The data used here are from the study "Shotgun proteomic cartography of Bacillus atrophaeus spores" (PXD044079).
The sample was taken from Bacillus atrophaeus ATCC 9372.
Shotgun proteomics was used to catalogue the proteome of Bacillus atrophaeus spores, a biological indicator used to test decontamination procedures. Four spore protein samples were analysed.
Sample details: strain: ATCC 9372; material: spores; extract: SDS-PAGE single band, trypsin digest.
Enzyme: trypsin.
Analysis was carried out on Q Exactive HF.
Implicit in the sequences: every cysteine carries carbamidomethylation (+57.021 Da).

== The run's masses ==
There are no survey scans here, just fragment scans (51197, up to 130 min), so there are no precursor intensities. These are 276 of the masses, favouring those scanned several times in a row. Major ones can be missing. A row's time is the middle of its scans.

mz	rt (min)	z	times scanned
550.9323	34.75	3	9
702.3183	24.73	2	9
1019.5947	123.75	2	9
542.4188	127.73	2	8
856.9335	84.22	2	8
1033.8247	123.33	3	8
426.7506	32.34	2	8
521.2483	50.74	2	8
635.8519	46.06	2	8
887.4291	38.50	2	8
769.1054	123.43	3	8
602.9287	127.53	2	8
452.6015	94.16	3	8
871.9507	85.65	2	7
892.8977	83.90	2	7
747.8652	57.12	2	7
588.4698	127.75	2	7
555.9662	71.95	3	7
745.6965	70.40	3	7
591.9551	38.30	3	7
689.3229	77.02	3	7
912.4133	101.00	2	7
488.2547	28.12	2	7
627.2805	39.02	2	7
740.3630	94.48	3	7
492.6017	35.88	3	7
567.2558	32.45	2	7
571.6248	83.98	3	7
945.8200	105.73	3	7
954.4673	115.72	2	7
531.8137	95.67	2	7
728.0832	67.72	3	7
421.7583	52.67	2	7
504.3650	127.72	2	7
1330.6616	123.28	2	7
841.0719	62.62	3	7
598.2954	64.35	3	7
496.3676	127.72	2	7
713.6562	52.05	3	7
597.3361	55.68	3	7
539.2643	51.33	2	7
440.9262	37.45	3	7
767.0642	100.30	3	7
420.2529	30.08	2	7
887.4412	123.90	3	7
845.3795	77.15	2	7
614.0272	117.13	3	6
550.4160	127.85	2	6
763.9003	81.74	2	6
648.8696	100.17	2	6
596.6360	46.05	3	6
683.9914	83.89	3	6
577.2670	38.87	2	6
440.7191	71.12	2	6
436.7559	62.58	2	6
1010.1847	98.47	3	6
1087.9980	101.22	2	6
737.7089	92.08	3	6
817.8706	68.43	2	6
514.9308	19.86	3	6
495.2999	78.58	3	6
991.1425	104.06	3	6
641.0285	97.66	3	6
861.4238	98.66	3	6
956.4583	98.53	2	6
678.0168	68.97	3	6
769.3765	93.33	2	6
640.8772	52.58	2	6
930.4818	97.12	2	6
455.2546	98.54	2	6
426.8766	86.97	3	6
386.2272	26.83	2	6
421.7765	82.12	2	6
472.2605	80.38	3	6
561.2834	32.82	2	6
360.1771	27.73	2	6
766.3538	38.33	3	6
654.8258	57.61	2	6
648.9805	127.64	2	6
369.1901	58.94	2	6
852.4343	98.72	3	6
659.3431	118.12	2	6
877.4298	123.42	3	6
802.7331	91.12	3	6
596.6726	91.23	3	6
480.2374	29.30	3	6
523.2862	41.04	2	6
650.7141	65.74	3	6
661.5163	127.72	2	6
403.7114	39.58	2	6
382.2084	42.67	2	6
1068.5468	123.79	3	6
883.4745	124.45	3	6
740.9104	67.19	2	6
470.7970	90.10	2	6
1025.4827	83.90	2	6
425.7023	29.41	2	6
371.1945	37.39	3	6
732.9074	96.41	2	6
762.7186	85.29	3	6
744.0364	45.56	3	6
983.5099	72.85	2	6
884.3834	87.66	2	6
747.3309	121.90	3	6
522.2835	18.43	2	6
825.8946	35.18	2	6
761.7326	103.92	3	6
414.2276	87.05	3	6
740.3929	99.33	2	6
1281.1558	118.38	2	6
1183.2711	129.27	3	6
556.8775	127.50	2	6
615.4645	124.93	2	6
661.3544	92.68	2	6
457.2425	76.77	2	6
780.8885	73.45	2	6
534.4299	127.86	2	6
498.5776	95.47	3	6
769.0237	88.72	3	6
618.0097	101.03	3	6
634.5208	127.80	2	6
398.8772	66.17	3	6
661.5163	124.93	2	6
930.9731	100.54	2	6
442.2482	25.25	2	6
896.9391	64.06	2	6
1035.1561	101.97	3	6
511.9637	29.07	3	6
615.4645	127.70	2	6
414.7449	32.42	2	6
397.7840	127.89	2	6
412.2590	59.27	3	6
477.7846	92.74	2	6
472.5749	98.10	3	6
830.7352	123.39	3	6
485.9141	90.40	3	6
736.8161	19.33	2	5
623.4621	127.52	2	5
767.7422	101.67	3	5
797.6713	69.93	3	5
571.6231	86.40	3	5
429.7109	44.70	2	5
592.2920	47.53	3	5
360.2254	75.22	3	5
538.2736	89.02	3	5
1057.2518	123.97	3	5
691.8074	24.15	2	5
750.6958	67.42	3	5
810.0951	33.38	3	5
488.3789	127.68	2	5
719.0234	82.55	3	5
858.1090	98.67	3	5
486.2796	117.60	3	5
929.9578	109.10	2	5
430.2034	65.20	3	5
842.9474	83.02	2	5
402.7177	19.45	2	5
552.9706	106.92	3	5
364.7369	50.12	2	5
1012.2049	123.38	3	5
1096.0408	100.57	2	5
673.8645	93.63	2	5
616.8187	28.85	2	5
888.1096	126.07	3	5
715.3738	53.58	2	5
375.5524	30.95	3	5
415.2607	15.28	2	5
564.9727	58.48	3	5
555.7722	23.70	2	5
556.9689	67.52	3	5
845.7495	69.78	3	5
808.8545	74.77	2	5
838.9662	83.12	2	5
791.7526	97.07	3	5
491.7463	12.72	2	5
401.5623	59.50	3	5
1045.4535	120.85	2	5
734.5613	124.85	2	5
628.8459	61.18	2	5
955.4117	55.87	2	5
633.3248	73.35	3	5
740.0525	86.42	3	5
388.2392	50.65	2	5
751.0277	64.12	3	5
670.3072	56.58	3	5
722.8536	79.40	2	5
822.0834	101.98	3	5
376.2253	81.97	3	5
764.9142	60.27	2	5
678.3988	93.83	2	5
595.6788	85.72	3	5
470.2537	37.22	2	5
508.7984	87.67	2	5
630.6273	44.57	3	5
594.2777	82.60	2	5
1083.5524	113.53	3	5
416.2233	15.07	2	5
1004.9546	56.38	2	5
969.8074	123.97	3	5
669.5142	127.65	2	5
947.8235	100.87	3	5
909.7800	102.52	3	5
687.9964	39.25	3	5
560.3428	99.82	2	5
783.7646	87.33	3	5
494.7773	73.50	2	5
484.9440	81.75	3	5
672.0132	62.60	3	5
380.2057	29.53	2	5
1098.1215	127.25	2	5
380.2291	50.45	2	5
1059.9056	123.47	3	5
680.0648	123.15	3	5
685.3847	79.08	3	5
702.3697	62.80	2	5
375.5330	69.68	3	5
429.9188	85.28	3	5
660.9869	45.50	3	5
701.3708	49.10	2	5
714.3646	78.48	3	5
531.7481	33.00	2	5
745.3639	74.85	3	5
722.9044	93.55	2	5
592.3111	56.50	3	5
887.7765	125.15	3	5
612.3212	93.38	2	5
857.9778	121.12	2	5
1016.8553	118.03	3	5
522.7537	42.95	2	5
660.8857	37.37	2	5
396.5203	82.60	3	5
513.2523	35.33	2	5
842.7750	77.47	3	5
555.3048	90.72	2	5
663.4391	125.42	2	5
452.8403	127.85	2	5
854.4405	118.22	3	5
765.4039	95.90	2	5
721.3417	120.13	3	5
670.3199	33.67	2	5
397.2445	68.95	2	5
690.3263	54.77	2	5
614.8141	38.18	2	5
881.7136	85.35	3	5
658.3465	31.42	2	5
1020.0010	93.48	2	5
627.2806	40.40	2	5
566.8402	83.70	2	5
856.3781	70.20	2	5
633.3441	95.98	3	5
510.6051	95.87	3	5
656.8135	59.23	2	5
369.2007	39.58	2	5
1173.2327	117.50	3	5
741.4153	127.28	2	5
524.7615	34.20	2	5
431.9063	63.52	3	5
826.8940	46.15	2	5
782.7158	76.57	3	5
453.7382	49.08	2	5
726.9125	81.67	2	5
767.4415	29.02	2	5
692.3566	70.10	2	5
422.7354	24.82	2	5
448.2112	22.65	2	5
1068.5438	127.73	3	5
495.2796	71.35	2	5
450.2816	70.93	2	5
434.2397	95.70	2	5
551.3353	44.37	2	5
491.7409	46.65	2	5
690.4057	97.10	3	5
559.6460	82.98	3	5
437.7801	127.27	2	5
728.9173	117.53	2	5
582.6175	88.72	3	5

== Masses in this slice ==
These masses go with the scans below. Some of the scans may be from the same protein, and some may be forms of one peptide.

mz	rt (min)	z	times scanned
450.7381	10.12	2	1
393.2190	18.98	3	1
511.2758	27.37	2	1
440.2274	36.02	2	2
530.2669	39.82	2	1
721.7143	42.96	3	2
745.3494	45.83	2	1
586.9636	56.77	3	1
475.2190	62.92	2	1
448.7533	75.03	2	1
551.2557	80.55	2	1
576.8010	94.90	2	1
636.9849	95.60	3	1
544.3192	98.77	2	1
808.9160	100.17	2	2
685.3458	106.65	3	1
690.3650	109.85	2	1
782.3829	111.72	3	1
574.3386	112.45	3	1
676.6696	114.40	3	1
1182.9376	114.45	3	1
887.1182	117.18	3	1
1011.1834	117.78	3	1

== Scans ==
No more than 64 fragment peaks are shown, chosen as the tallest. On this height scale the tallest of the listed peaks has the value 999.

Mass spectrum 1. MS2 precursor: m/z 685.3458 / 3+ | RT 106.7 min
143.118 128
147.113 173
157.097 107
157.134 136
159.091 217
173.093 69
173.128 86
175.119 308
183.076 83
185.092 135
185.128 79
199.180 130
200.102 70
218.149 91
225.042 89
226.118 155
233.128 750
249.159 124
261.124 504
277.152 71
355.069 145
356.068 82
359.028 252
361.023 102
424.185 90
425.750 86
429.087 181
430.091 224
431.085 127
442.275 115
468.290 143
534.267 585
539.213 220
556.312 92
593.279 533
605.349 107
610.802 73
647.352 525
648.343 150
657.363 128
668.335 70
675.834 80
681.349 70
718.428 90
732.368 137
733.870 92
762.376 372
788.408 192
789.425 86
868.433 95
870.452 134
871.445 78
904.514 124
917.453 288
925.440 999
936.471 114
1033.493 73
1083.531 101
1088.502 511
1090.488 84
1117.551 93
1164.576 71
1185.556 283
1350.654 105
Fragment annotation: 159.091: W immonium; 147.113: y1; 468.290: y4; 732.368: y12^2+; 185.092: b2; 870.452: y14^2+; 904.514: y7; 157.097: a2; 605.349: y5; 1350.654: y11; 218.149: y2; 718.428: y6; 675.834: y11^2+; 1164.576: y9
Proposed sequence: SPQ[Deamidated]YILGEMEWLHHLAK picked at isotope +1 (0.85) or SPQYILGEMEWLHHLAK picked at isotope +2 (0.05)
Source protein: YerI (BATR1942_00855, A0ABN3ZAE1)

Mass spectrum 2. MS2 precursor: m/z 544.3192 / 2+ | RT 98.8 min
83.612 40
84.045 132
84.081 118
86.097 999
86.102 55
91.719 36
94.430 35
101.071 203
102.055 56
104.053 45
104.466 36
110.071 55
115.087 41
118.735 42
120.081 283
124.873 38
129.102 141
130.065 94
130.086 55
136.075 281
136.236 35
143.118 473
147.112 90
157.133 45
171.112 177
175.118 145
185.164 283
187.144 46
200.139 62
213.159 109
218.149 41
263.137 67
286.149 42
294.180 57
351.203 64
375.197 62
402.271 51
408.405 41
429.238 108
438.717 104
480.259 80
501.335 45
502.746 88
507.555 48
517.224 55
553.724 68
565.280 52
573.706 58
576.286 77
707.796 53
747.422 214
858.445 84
Fragment annotation: 86.097: L/I immonium; 185.164: a2; 120.081: F immonium; 747.422: y6; 101.071: Q immonium; 129.102: y1-H2O; 84.045: Q-NH3 immonium; 84.081: K-NH3 immonium; 213.159: b2; 147.112: y1; 858.445: y7-NH3; 480.259: y3; 294.180: y2; 130.086: y1-NH3
Proposed sequence: IVQPGLWFK (0.99)
Source protein: Catabolic enzyme (BATR1942_20575, A0ABN3ZGY4)

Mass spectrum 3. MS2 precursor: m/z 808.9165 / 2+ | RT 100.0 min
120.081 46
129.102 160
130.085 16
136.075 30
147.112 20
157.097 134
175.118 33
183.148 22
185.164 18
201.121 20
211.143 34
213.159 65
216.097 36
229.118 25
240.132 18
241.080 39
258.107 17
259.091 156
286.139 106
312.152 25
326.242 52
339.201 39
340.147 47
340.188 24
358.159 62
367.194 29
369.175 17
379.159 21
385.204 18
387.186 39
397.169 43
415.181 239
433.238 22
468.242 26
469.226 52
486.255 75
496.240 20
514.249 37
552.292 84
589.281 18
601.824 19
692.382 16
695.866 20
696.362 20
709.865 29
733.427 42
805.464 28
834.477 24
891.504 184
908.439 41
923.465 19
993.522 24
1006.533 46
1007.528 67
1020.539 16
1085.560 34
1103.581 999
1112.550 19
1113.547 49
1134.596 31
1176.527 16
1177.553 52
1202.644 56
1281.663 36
Fragment annotation: 1103.581: y11; 415.181: b4; 891.504: y9; 129.102: a2; 259.091: internal EE; 157.097: b2; 286.139: b3; 552.292: y11^2+; 486.255: a5; 358.159: internal VEE; 1202.644: y12; 340.147: internal VEE-H2O; 1006.533: y10; 120.081: F immonium; 397.169: b4-H2O; 733.427: y7; 387.186: a4; 241.080: internal EE-H2O; 514.249: b5; 216.097: internal GTG; 1085.560: y11-H2O; 175.118: y1; 229.118: internal VE; 312.152: internal VPD; 834.477: y8; 496.240: b5-H2O; 201.121: internal VE-CO; 601.824: y12^2+; 369.175: internal VPDG
Proposed sequence: GVEEVPDGTGGAFLLR (0.99)
Source protein: YerI (BATR1942_00855, A0ABN3ZAE1)

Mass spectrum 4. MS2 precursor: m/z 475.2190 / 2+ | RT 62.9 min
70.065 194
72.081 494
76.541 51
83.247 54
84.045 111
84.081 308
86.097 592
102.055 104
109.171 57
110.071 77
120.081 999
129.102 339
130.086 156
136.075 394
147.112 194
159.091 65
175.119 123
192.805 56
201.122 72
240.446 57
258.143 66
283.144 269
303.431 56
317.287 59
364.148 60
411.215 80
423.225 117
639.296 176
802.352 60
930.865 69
Fragment annotation: 120.081: F immonium; 136.075: Y immonium; 129.102: y1-H2O; 84.081: K-NH3 immonium; 283.144: a2; 147.112: y1; 639.296: y5; 130.086: y1-NH3; 423.225: y3; 84.045: E-H2O immonium; 102.055: E immonium; 258.143: y2-H2O; 802.352: y6; 364.148: internal TDF
Proposed sequence: FYTDFEK (0.80)
Source protein: DNA topoisomerase 1 (topA, A0ABM5LW71), if the peptide is right

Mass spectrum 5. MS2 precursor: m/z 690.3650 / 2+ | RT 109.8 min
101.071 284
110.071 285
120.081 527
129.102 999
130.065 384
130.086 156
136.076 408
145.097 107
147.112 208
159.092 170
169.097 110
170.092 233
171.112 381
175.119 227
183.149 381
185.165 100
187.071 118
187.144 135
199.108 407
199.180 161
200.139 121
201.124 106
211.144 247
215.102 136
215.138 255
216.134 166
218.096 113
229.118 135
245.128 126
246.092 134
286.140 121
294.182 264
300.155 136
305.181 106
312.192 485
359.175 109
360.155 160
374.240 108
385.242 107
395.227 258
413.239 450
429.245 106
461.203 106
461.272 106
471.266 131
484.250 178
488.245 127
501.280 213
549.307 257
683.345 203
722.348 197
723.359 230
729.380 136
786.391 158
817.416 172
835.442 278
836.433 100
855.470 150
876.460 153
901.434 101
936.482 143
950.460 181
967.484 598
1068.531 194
Fragment annotation: 967.484: y8; 120.081: F immonium; 312.192: b3; 413.239: b4; 199.108: b2; 171.112: a2; 294.182: b3-H2O; 395.227: b4-H2O; 723.359: y6; 722.348: internal PFDFSK; 1068.531: y9; 950.460: y8-NH3; 484.250: y8^2+; 360.155: internal PFD; 229.118: y2-NH3; 374.240: y3; 385.242: a4; 461.272: y4; 461.203: internal TPFD; 901.434: b8-H2O
Proposed sequence: TPITPFDFSKLN (0.99)
Source protein: YerI (BATR1942_00855, A0ABN3ZAE1)

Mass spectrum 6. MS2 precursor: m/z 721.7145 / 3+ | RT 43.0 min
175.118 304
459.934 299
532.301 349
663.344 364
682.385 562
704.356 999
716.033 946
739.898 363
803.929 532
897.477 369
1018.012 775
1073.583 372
Fragment annotation: 716.033: parent-NH3^3+; 1018.012: y18^2+; 682.385: y12^2+; 803.929: y14^2+; 739.898: y13^2+; 175.118: y1
Proposed sequence: KNENAQDAHEAIRPTSILR (0.90)
Source protein: DNA topoisomerase 1 (topA, A0ABM5LW71)

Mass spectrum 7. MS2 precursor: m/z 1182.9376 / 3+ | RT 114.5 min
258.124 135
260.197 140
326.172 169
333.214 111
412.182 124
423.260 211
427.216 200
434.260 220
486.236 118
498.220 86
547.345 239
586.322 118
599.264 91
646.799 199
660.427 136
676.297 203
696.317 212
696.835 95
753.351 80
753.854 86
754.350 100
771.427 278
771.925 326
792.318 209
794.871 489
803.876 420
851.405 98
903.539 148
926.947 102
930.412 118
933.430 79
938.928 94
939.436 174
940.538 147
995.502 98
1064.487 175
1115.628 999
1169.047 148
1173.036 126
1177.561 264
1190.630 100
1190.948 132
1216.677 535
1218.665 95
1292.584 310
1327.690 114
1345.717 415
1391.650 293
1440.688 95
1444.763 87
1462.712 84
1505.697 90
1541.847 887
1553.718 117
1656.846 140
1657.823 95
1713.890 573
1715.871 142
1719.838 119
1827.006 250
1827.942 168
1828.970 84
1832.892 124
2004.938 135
Fragment annotation: no assignments
Proposed sequence: no confident match

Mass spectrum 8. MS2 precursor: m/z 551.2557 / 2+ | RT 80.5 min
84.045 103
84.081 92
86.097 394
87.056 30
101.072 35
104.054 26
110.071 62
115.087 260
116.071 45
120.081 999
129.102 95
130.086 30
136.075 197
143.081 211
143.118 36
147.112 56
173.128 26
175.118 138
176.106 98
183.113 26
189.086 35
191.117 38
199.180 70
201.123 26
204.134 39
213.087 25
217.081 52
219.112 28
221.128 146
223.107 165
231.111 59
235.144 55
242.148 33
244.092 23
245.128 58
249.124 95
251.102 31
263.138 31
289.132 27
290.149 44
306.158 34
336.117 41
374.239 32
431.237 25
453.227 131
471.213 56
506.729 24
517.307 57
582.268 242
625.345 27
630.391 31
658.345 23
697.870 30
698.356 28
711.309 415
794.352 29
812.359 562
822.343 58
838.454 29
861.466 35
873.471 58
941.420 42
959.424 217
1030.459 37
Fragment annotation: 120.081: F immonium; 812.359: y6; 711.309: y5; 115.087: a2; 582.268: y4; 959.424: y7; 143.081: b2; 221.128: internal FT-CO; 175.118: y1; 453.227: y3; 84.045: E-H2O immonium; 249.124: internal FT; 231.111: internal FT-H2O; 471.213: y7-H2O^2+; 290.149: b3; 941.420: y7-H2O; 191.117: internal AF-CO; 1030.459: y8; 306.158: y2; 794.352: y6-H2O; 219.112: internal AF; 289.132: y2-NH3; 104.054: M immonium; 506.729: y8-H2O^2+
Proposed sequence: AAFTEEFMR (0.99)
Source protein: YerI (BATR1942_00855, A0ABN3ZAE1)

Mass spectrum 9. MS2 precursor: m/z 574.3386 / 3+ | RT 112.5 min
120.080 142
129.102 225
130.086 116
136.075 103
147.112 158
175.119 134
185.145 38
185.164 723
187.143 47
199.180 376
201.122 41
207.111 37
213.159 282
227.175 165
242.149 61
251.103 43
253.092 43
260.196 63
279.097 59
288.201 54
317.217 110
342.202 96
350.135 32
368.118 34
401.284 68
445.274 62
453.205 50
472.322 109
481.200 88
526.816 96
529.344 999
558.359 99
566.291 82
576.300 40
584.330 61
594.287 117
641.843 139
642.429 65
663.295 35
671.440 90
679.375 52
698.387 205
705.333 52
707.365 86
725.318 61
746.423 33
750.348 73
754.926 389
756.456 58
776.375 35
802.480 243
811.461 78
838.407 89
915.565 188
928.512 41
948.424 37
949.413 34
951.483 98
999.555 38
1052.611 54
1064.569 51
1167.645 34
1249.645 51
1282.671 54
Fragment annotation: 185.164: a2; 754.926: y13^2+; 199.180: internal LL-CO; 213.159: b2; 802.480: y7; 129.102: y1-H2O; 698.387: y12^2+; 915.565: y8; 227.175: internal LL; 147.112: y1; 641.843: y11^2+; 130.086: y1-NH3; 317.217: y3; 558.359: y5; 342.202: internal LLD; 526.816: y9^2+; 671.440: y6; 481.200: internal LDDH; 811.461: y14^2+; 260.196: y2; 445.274: y4; 584.330: y10^2+; 242.149: internal LQ; 1282.671: y11; 253.092: internal DH; 1167.645: y10; 368.118: internal DDH
Proposed sequence: VLLLDDHLMILQGIK (0.99)
Source protein: DNA-binding response regulator, luxR family protein (BATR1942_00905, A0ABN3Z569)

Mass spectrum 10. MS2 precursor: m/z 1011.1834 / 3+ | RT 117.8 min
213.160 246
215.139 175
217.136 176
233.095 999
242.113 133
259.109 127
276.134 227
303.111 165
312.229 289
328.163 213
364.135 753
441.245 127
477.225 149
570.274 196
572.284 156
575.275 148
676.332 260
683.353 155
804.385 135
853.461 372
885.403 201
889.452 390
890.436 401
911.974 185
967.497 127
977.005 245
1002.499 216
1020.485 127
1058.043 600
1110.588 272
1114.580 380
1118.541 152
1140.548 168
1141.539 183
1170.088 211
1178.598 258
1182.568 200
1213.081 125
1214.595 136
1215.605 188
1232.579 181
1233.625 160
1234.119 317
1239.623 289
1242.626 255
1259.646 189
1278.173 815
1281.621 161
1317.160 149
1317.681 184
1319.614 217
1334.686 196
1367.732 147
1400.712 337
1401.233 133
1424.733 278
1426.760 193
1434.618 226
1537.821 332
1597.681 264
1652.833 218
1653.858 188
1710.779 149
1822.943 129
Fragment annotation: 233.095: b2; 1278.173: y23^2+; 364.135: b3; 1058.043: y19^2+; 1114.580: y20^2+; 853.461: y7; 1537.821: y14; 1234.119: y22-NH3^2+; 1239.623: y11; 1424.733: y13; 1110.588: y10; 1178.598: y21^2+; 1242.626: y22^2+; 328.163: internal AQQ; 1170.088: y21-NH3^2+; 570.274: y4; 1334.686: y24^2+; 911.974: y17^2+; 215.139: internal IT; 1233.625: y22-H2O^2+; 683.353: y5; 1118.541: b21^2+; 477.225: b4; 1367.732: y12; 804.385: b7; 1822.943: y17; 441.245: internal IAQQ; 967.497: y18-H2O^2+
Proposed sequence: TMMIAQQLYEGIDLGKEGTVGLITYMR (0.99)
Source protein: DNA topoisomerase 1 (topA, A0ABM5LW71)

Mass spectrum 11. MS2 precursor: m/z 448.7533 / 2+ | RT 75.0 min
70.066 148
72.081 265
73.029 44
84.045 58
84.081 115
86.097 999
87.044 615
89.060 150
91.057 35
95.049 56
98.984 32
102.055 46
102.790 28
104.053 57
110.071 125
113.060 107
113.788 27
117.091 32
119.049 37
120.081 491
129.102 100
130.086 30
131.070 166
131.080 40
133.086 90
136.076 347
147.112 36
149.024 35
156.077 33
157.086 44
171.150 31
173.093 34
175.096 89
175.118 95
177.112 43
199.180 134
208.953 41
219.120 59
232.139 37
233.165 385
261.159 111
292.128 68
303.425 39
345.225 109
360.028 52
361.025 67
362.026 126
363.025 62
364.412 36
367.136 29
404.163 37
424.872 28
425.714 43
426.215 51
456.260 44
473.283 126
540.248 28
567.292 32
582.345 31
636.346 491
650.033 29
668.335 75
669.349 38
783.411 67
Fragment annotation: 86.097: L/I immonium; 120.081: F immonium; 636.346: y5; 233.165: a2; 136.076: Y immonium; 473.283: y4; 261.159: b2; 345.225: y3; 175.118: y1; 292.128: internal YQ; 783.411: y6; 84.045: Q-NH3 immonium; 232.139: y2
Proposed sequence: LFYQLGR (0.99)
Source protein: YerI (BATR1942_00855, A0ABN3ZAE1)

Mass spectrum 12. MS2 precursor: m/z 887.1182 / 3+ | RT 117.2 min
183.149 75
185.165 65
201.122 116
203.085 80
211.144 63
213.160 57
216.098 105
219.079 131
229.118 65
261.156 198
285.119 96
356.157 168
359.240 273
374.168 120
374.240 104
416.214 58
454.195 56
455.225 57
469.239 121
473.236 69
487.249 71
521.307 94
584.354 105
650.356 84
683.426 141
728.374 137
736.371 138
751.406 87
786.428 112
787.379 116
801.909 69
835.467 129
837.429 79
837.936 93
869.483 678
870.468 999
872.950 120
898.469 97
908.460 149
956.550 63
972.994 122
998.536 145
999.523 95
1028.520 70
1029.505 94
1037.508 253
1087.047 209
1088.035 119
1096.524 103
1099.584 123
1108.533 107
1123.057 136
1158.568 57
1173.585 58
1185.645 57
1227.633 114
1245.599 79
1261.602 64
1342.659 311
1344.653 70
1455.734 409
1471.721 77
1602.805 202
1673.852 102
Fragment annotation: 1455.734: y13; 1342.659: y12; 1037.508: y19^2+; 1087.047: y20^2+; 1602.805: y14; 261.156: y3; 908.460: y17^2+; 998.536: y9; 728.374: y13^2+; 835.467: y8; 1099.584: y10; 972.994: y18^2+; 469.239: b5-H2O; 872.950: y16^2+; 374.168: internal SNTA; 201.122: b2; 1227.633: y11; 216.098: internal NT; 374.240: y4; 1673.852: y15; 521.307: y5; 837.936: y15^2+ iso1; 650.356: y6; 837.429: y15^2+; 487.249: b5; 1028.520: y19-H2O^2+; 801.909: y14^2+; 229.118: internal VE; 416.214: b4
Proposed sequence: ISNTAVEEAAAFIDQTYGKEFLGGK (0.90)
Source protein: DNA topoisomerase 1 (topA, A0ABM5LW71)

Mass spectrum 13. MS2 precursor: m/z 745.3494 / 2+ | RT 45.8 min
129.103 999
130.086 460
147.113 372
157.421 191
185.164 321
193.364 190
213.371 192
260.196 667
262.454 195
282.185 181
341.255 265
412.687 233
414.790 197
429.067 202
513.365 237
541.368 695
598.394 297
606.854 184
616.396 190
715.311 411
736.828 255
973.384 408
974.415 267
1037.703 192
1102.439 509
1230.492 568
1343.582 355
Fragment annotation: 129.103: y1-H2O; 260.196: y2; 1230.492: b9; 1102.439: b8; 130.086: y1-NH3; 715.311: b5; 973.384: b7; 147.113: y1; 1343.582: b10; 736.828: parent-NH3^2+
Proposed sequence: RQEWDEEEQLK (0.99)
Source protein: YerI (BATR1942_00855, A0ABN3ZAE1)

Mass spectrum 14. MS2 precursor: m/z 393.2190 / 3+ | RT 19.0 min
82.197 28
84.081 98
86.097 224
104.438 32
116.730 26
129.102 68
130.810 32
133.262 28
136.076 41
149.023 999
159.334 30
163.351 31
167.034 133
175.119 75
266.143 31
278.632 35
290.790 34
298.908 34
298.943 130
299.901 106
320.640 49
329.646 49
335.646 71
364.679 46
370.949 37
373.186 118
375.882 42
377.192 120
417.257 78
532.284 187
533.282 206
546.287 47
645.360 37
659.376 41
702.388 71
Fragment annotation: 86.097: L/I immonium; 533.282: b5; 532.284: y4; 377.192: b3; 84.081: K-NH3 immonium; 417.257: y3; 175.119: y1; 702.388: y6; 136.076: Y immonium
Proposed sequence: RGYVGLDNKR (0.99)
Source protein: DNA topoisomerase 1 (topA, A0ABM5LW71)

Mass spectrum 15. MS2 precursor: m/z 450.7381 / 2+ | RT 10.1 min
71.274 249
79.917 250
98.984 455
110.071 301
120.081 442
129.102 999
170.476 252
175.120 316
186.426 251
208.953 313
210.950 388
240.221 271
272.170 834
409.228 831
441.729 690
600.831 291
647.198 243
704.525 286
Fragment annotation: 272.170: y2; 409.228: y3; 441.729: parent-H2O^2+; 120.081: F immonium; 175.120: y1; 110.071: H immonium
Proposed sequence: ESFKHPR (0.95)
Source protein: DNA topoisomerase 1 (topA, A0ABM5LW71)

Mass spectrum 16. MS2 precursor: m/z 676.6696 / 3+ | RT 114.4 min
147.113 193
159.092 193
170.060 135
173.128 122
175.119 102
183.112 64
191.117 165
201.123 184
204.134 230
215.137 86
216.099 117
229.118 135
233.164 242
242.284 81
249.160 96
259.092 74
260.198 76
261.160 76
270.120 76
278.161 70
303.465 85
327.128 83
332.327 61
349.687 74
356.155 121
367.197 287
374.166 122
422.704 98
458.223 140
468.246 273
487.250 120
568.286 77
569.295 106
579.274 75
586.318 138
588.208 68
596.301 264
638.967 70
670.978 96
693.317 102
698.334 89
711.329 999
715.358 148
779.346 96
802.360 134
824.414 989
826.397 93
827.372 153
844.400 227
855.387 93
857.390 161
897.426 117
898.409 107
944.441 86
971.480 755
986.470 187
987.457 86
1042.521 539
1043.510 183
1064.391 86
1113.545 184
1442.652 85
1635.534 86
Against scan 12, the neutral mass is about 631.35 Da lighter. Shared peaks include scan 12's b2 and b5. Moved by the same mass: that scan's y9 to 367.197 (y3 here), y10 to 468.246 (y4 here), y11 to 596.301 (y5 here), y12 to 711.329 (y6 here), y14 to 971.480 (y8 here).
Fragment annotation: 711.329: y6; 824.414: y7; 971.480: y8; 1042.521: y9; 367.197: y3; 468.246: y4; 596.301: y5; 233.164: internal FI-CO; 204.134: y2; 844.400: b8; 147.113: y1; 986.470: b10; 201.123: b2; 1113.545: y10; 827.372: b8-NH3; 715.358: b7; 458.223: internal IDQT; 586.318: b6; 229.118: internal VE; 173.128: a2; 374.166: internal SNTA; 487.250: b5; 897.426: b9-H2O; 216.099: internal NT; 898.409: b9-NH3; 569.295: b6-NH3; 693.317: y6-H2O; 826.397: b8-H2O; 698.334: b7-NH3; 1442.652: y13; 261.160: internal FI; 579.274: y5-NH3; 259.092: internal EE; 183.112: b2-H2O
Proposed sequence: ISNTAVEEAAAFIDQTYGK (0.99)
Source protein: DNA topoisomerase 1 (topA, A0ABM5LW71)

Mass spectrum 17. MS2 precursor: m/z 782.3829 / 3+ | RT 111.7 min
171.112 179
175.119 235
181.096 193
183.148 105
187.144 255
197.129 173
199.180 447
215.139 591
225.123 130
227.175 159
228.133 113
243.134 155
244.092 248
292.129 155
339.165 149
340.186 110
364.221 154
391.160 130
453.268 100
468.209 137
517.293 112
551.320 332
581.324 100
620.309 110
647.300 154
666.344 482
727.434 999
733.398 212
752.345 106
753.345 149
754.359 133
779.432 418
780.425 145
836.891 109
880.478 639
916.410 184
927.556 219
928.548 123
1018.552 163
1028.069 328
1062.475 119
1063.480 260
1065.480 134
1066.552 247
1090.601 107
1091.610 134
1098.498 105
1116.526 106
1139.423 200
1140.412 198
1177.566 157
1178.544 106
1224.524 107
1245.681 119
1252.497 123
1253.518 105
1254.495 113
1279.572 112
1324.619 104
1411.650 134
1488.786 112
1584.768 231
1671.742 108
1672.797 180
Fragment annotation: 880.478: y8; 215.139: a2; 666.344: y6; 779.432: y7; 551.320: y5; 1066.552: y9; 1584.768: y13; 292.129: internal GSF; 243.134: b2; 339.165: b3-H2O; 468.209: b4-H2O; 391.160: internal NEF; 225.123: b2-H2O; 1279.572: b10; 1116.526: b9; 1098.498: b9-H2O
Proposed sequence: EINEFKPEEYWTIDGSFLK (0.90)
Source protein: DNA topoisomerase 1 (topA, A0ABM5LW71)

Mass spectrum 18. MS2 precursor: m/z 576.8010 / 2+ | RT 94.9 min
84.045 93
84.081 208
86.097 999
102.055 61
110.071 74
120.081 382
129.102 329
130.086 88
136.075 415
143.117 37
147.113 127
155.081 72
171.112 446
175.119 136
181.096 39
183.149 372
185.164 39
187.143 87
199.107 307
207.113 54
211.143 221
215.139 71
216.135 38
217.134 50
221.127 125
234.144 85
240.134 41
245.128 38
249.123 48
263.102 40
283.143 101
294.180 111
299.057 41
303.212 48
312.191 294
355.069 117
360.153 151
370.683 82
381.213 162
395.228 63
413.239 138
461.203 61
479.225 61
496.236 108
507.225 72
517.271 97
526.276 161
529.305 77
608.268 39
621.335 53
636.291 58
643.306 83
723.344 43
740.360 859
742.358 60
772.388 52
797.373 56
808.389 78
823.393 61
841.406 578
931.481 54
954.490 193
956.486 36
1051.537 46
Compared with scan 5, this peptide measures about 227.13 Da lighter. The peaks in common include that scan's b2, b3 and b4. Moved by the same mass, divided by the ion's charge: scan 5's y3 to 147.113 (y1 here), y4 to 234.144 (y2 here), y6 to 496.236 (y4 here), y8 to 740.360 (y6 here), y8^2+ to 370.683 (y6^2+ here).
Fragment annotation: 86.097: L/I immonium; 740.360: y6; 841.406: y7; 171.112: a2; 120.081: F immonium; 183.149: internal PI-CO; 129.102: y1-H2O; 199.107: b2; 312.191: b3; 211.143: internal PI; 84.081: K-NH3 immonium; 954.490: y8; 381.213: y3; 526.276: y9^2+; 360.153: internal PFD; 413.239: b4; 147.113: y1; 294.180: b3-H2O; 496.236: y4; 517.271: y9-H2O^2+; 130.086: y1-NH3; 187.143: internal IT-CO; 234.144: y2; 643.306: y5; 370.683: y6^2+; 507.225: internal PFDF; 215.139: internal IT; 395.228: b4-H2O; 823.393: y7-H2O; 461.203: internal TPFD; 772.388: b7; 217.134: internal PF-CO; 1051.537: y9; 263.102: internal FD; 181.096: b2-H2O; 245.128: internal PF; 216.135: y2-H2O
Proposed sequence: TPITPFDFSK (0.99)
Source protein: YerI (BATR1942_00855, A0ABN3ZAE1)

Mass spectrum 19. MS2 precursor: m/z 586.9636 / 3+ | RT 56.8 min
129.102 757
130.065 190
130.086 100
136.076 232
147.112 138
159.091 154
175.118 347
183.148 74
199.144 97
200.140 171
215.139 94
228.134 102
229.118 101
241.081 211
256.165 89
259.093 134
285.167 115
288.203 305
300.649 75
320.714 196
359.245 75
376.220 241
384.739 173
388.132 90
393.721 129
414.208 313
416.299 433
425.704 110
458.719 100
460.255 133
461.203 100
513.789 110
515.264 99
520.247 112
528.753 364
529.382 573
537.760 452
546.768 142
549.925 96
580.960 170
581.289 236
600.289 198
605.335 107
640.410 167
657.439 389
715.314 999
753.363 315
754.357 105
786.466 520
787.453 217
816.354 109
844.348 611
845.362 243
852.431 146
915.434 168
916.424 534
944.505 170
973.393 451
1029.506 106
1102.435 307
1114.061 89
Relative to scan 13, the neutral mass is about 269.18 Da heavier. Recurring here: scan 13's b5, b7 and b8. Moved by the same mass: scan 13's y1 to 416.299 (y3 here), y2 to 529.382 (y4 here).
Fragment annotation: 715.314: b5; 844.348: b6; 529.382: y4; 973.393: b7; 416.299: y3; 657.439: y5; 175.118: y1; 414.208: b3; 1102.435: b8; 288.203: y2; 581.289: parent-NH3^3+; 241.081: internal EE-H2O; 600.289: b4; 320.714: y5-NH3^2+; 384.739: y6-H2O^2+; 200.140: y3-NH3^2+; 580.960: parent-H2O^3+; 640.410: y5-NH3; 159.091: W immonium; 259.093: internal EE; 285.167: b2; 513.789: y8-H2O^2+; 388.132: internal EEE; 300.649: b4^2+
Proposed sequence: RQEWDEEEQLKLR (0.99)
Source protein: YerI (BATR1942_00855, A0ABN3ZAE1)

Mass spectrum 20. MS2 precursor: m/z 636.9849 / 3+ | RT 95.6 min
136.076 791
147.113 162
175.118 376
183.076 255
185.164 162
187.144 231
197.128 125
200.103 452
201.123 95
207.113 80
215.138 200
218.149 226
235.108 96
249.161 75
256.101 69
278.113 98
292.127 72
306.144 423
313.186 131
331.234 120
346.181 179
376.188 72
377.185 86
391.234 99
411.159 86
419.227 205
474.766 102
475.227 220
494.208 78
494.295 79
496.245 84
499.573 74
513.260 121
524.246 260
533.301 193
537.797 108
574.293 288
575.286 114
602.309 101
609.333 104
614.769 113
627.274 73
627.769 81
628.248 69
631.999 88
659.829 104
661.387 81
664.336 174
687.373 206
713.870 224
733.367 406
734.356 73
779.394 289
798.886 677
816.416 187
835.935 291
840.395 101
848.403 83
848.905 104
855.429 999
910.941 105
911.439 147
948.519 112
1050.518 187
Fragment annotation: 855.429: y14^2+; 798.886: y13^2+; 200.103: b2; 733.367: y12^2+; 175.118: y1; 183.076: b2-NH3; 911.439: y15-NH3^2+ iso1; 313.186: b3; 537.797: y9^2+; 910.941: y15-NH3^2+; 659.829: y11^2+
Proposed sequence: AQLMFDEERVTSVIDR (0.90)
Source protein: Rhamnogalacturonan hydrolase (BATR1942_01085, A0ABN3Z608)

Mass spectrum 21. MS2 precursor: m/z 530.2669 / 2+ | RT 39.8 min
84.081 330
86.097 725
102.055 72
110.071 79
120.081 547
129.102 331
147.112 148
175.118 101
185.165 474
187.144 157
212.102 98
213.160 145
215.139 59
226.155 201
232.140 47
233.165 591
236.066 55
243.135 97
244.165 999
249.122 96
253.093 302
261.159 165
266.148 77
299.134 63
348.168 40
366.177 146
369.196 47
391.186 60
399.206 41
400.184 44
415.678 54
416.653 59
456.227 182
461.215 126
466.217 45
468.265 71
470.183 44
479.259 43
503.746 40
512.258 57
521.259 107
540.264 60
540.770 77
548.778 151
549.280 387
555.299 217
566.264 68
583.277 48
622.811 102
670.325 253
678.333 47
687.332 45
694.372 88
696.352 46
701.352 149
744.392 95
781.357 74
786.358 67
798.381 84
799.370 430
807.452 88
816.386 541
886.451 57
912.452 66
Fragment annotation: 86.097: L/I immonium; 233.165: a2; 120.081: F immonium; 799.370: y7; 670.325: y6; 555.299: y5; 456.227: y4; 261.159: b2; 521.259: parent-H2O^2+; 175.118: y1; 798.381: b7; 110.071: H immonium; 781.357: y7-H2O; 102.055: E immonium; 912.452: y8; 391.186: y7-H2O^2+; 400.184: y7^2+; 399.206: y3
Proposed sequence: FLEDVGHSR (0.99)
Source protein: Xylose isomerase-like TIM barrel domain-containing protein (BATR1942_20215, A0ABN3ZJ47)

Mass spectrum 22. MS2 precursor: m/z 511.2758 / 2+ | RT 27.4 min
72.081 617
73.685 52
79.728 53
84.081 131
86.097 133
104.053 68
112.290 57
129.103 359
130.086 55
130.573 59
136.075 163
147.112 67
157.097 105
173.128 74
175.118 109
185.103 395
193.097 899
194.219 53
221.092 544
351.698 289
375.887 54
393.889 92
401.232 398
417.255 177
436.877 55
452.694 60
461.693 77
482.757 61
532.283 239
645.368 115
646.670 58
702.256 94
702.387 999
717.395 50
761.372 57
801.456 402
Against scan 14, this peptide measures about 156.10 Da lighter. Recurring here: that scan's y1, y3, y4 and y6. Moved by the same mass: that scan's b3 to 221.092 (b2 here).
Fragment annotation: 702.387: y6; 193.097: a2; 72.081: V immonium; 221.092: b2; 801.456: y7; 401.232: y7^2+; 129.103: internal VG-CO; 351.698: y6^2+; 532.283: y4; 417.255: y3; 136.075: Y immonium; 86.097: L/I immonium; 84.081: K-NH3 immonium; 645.368: y5; 175.118: y1; 157.097: internal VG
Proposed sequence: GYVGLDNKR (0.99)
Source protein: DNA topoisomerase 1 (topA, A0ABM5LW71)

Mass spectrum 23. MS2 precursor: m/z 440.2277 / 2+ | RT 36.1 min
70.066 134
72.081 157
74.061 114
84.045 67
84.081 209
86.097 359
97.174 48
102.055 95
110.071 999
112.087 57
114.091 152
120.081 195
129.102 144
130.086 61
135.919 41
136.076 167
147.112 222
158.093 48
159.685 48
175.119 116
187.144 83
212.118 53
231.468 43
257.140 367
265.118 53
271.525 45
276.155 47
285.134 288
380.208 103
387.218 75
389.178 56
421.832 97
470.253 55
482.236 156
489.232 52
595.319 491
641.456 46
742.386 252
Fragment annotation: 110.071: H immonium; 595.319: y5; 257.140: a2; 86.097: L/I immonium; 285.134: b2; 742.386: y6; 120.081: F immonium; 136.076: Y immonium; 482.236: y4; 175.119: y1; 380.208: b3-H2O; 112.087: R-NH3 immonium; 158.093: y1-NH3
Proposed sequence: HFLSGYR (0.99)
Source protein: YerI (BATR1942_00855, A0ABN3ZAE1)

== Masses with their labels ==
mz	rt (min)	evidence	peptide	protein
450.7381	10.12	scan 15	ESFKHPR	topA
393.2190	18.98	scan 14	RGYVGLDNKR	topA
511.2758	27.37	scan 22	GYVGLDNKR	topA
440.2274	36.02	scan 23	HFLSGYR	YerI (A0ABN3ZAE1)
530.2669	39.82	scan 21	FLEDVGHSR	Xylose isomerase-like TIM barrel domain-containing protein (A0ABN3ZJ47)
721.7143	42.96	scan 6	KNENAQDAHEAIRPTSILR	topA
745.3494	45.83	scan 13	RQEWDEEEQLK	YerI (A0ABN3ZAE1)
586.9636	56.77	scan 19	RQEWDEEEQLKLR	YerI (A0ABN3ZAE1)
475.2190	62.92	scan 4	FYTDFEK (uncertain)	topA, if the peptide is right
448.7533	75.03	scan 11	LFYQLGR	YerI (A0ABN3ZAE1)
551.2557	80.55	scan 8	AAFTEEFMR	YerI (A0ABN3ZAE1)
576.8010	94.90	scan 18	TPITPFDFSK	YerI (A0ABN3ZAE1)
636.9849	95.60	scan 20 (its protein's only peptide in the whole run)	AQLMFDEERVTSVIDR	Rhamnogalacturonan hydrolase (A0ABN3Z608) (rests on one peptide)
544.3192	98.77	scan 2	IVQPGLWFK	Catabolic enzyme (A0ABN3ZGY4)
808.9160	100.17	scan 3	GVEEVPDGTGGAFLLR	YerI (A0ABN3ZAE1)
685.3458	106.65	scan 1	SPQ[Deamidated]YILGEMEWLHHLAK picked at isotope +1	YerI (A0ABN3ZAE1)
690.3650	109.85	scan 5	TPITPFDFSKLN	YerI (A0ABN3ZAE1)
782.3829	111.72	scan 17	EINEFKPEEYWTIDGSFLK	topA
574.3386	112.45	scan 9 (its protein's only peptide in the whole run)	VLLLDDHLMILQGIK	DNA-binding response regulator, luxR family protein (A0ABN3Z569) (rests on one peptide)
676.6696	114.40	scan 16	ISNTAVEEAAAFIDQTYGK	topA
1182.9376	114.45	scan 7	not assigned	-
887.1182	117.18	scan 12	ISNTAVEEAAAFIDQTYGKEFLGGK	topA
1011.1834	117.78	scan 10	TMMIAQQLYEGIDLGKEGTVGLITYMR	topA

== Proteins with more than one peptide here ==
- Scans 1, 3, 5, 8, 11, 13, 18, 19 and 23: 9 peptides of YerI (BATR1942_00855, A0ABN3ZAE1). These scans cover residues 60-76, 92-107, 126-132, 153-165, 251-266 and 322-333 of its 333 residues.
- Scans 6, 10, 12, 14, 15, 16, 17 and 22: 8 peptides of DNA topoisomerase 1 (topA, A0ABM5LW71). These scans cover residues 120-126, 181-199, 274-300, 306-330, 336-354 and 490-499 of its 691 residues. Scan 4 may belong here too.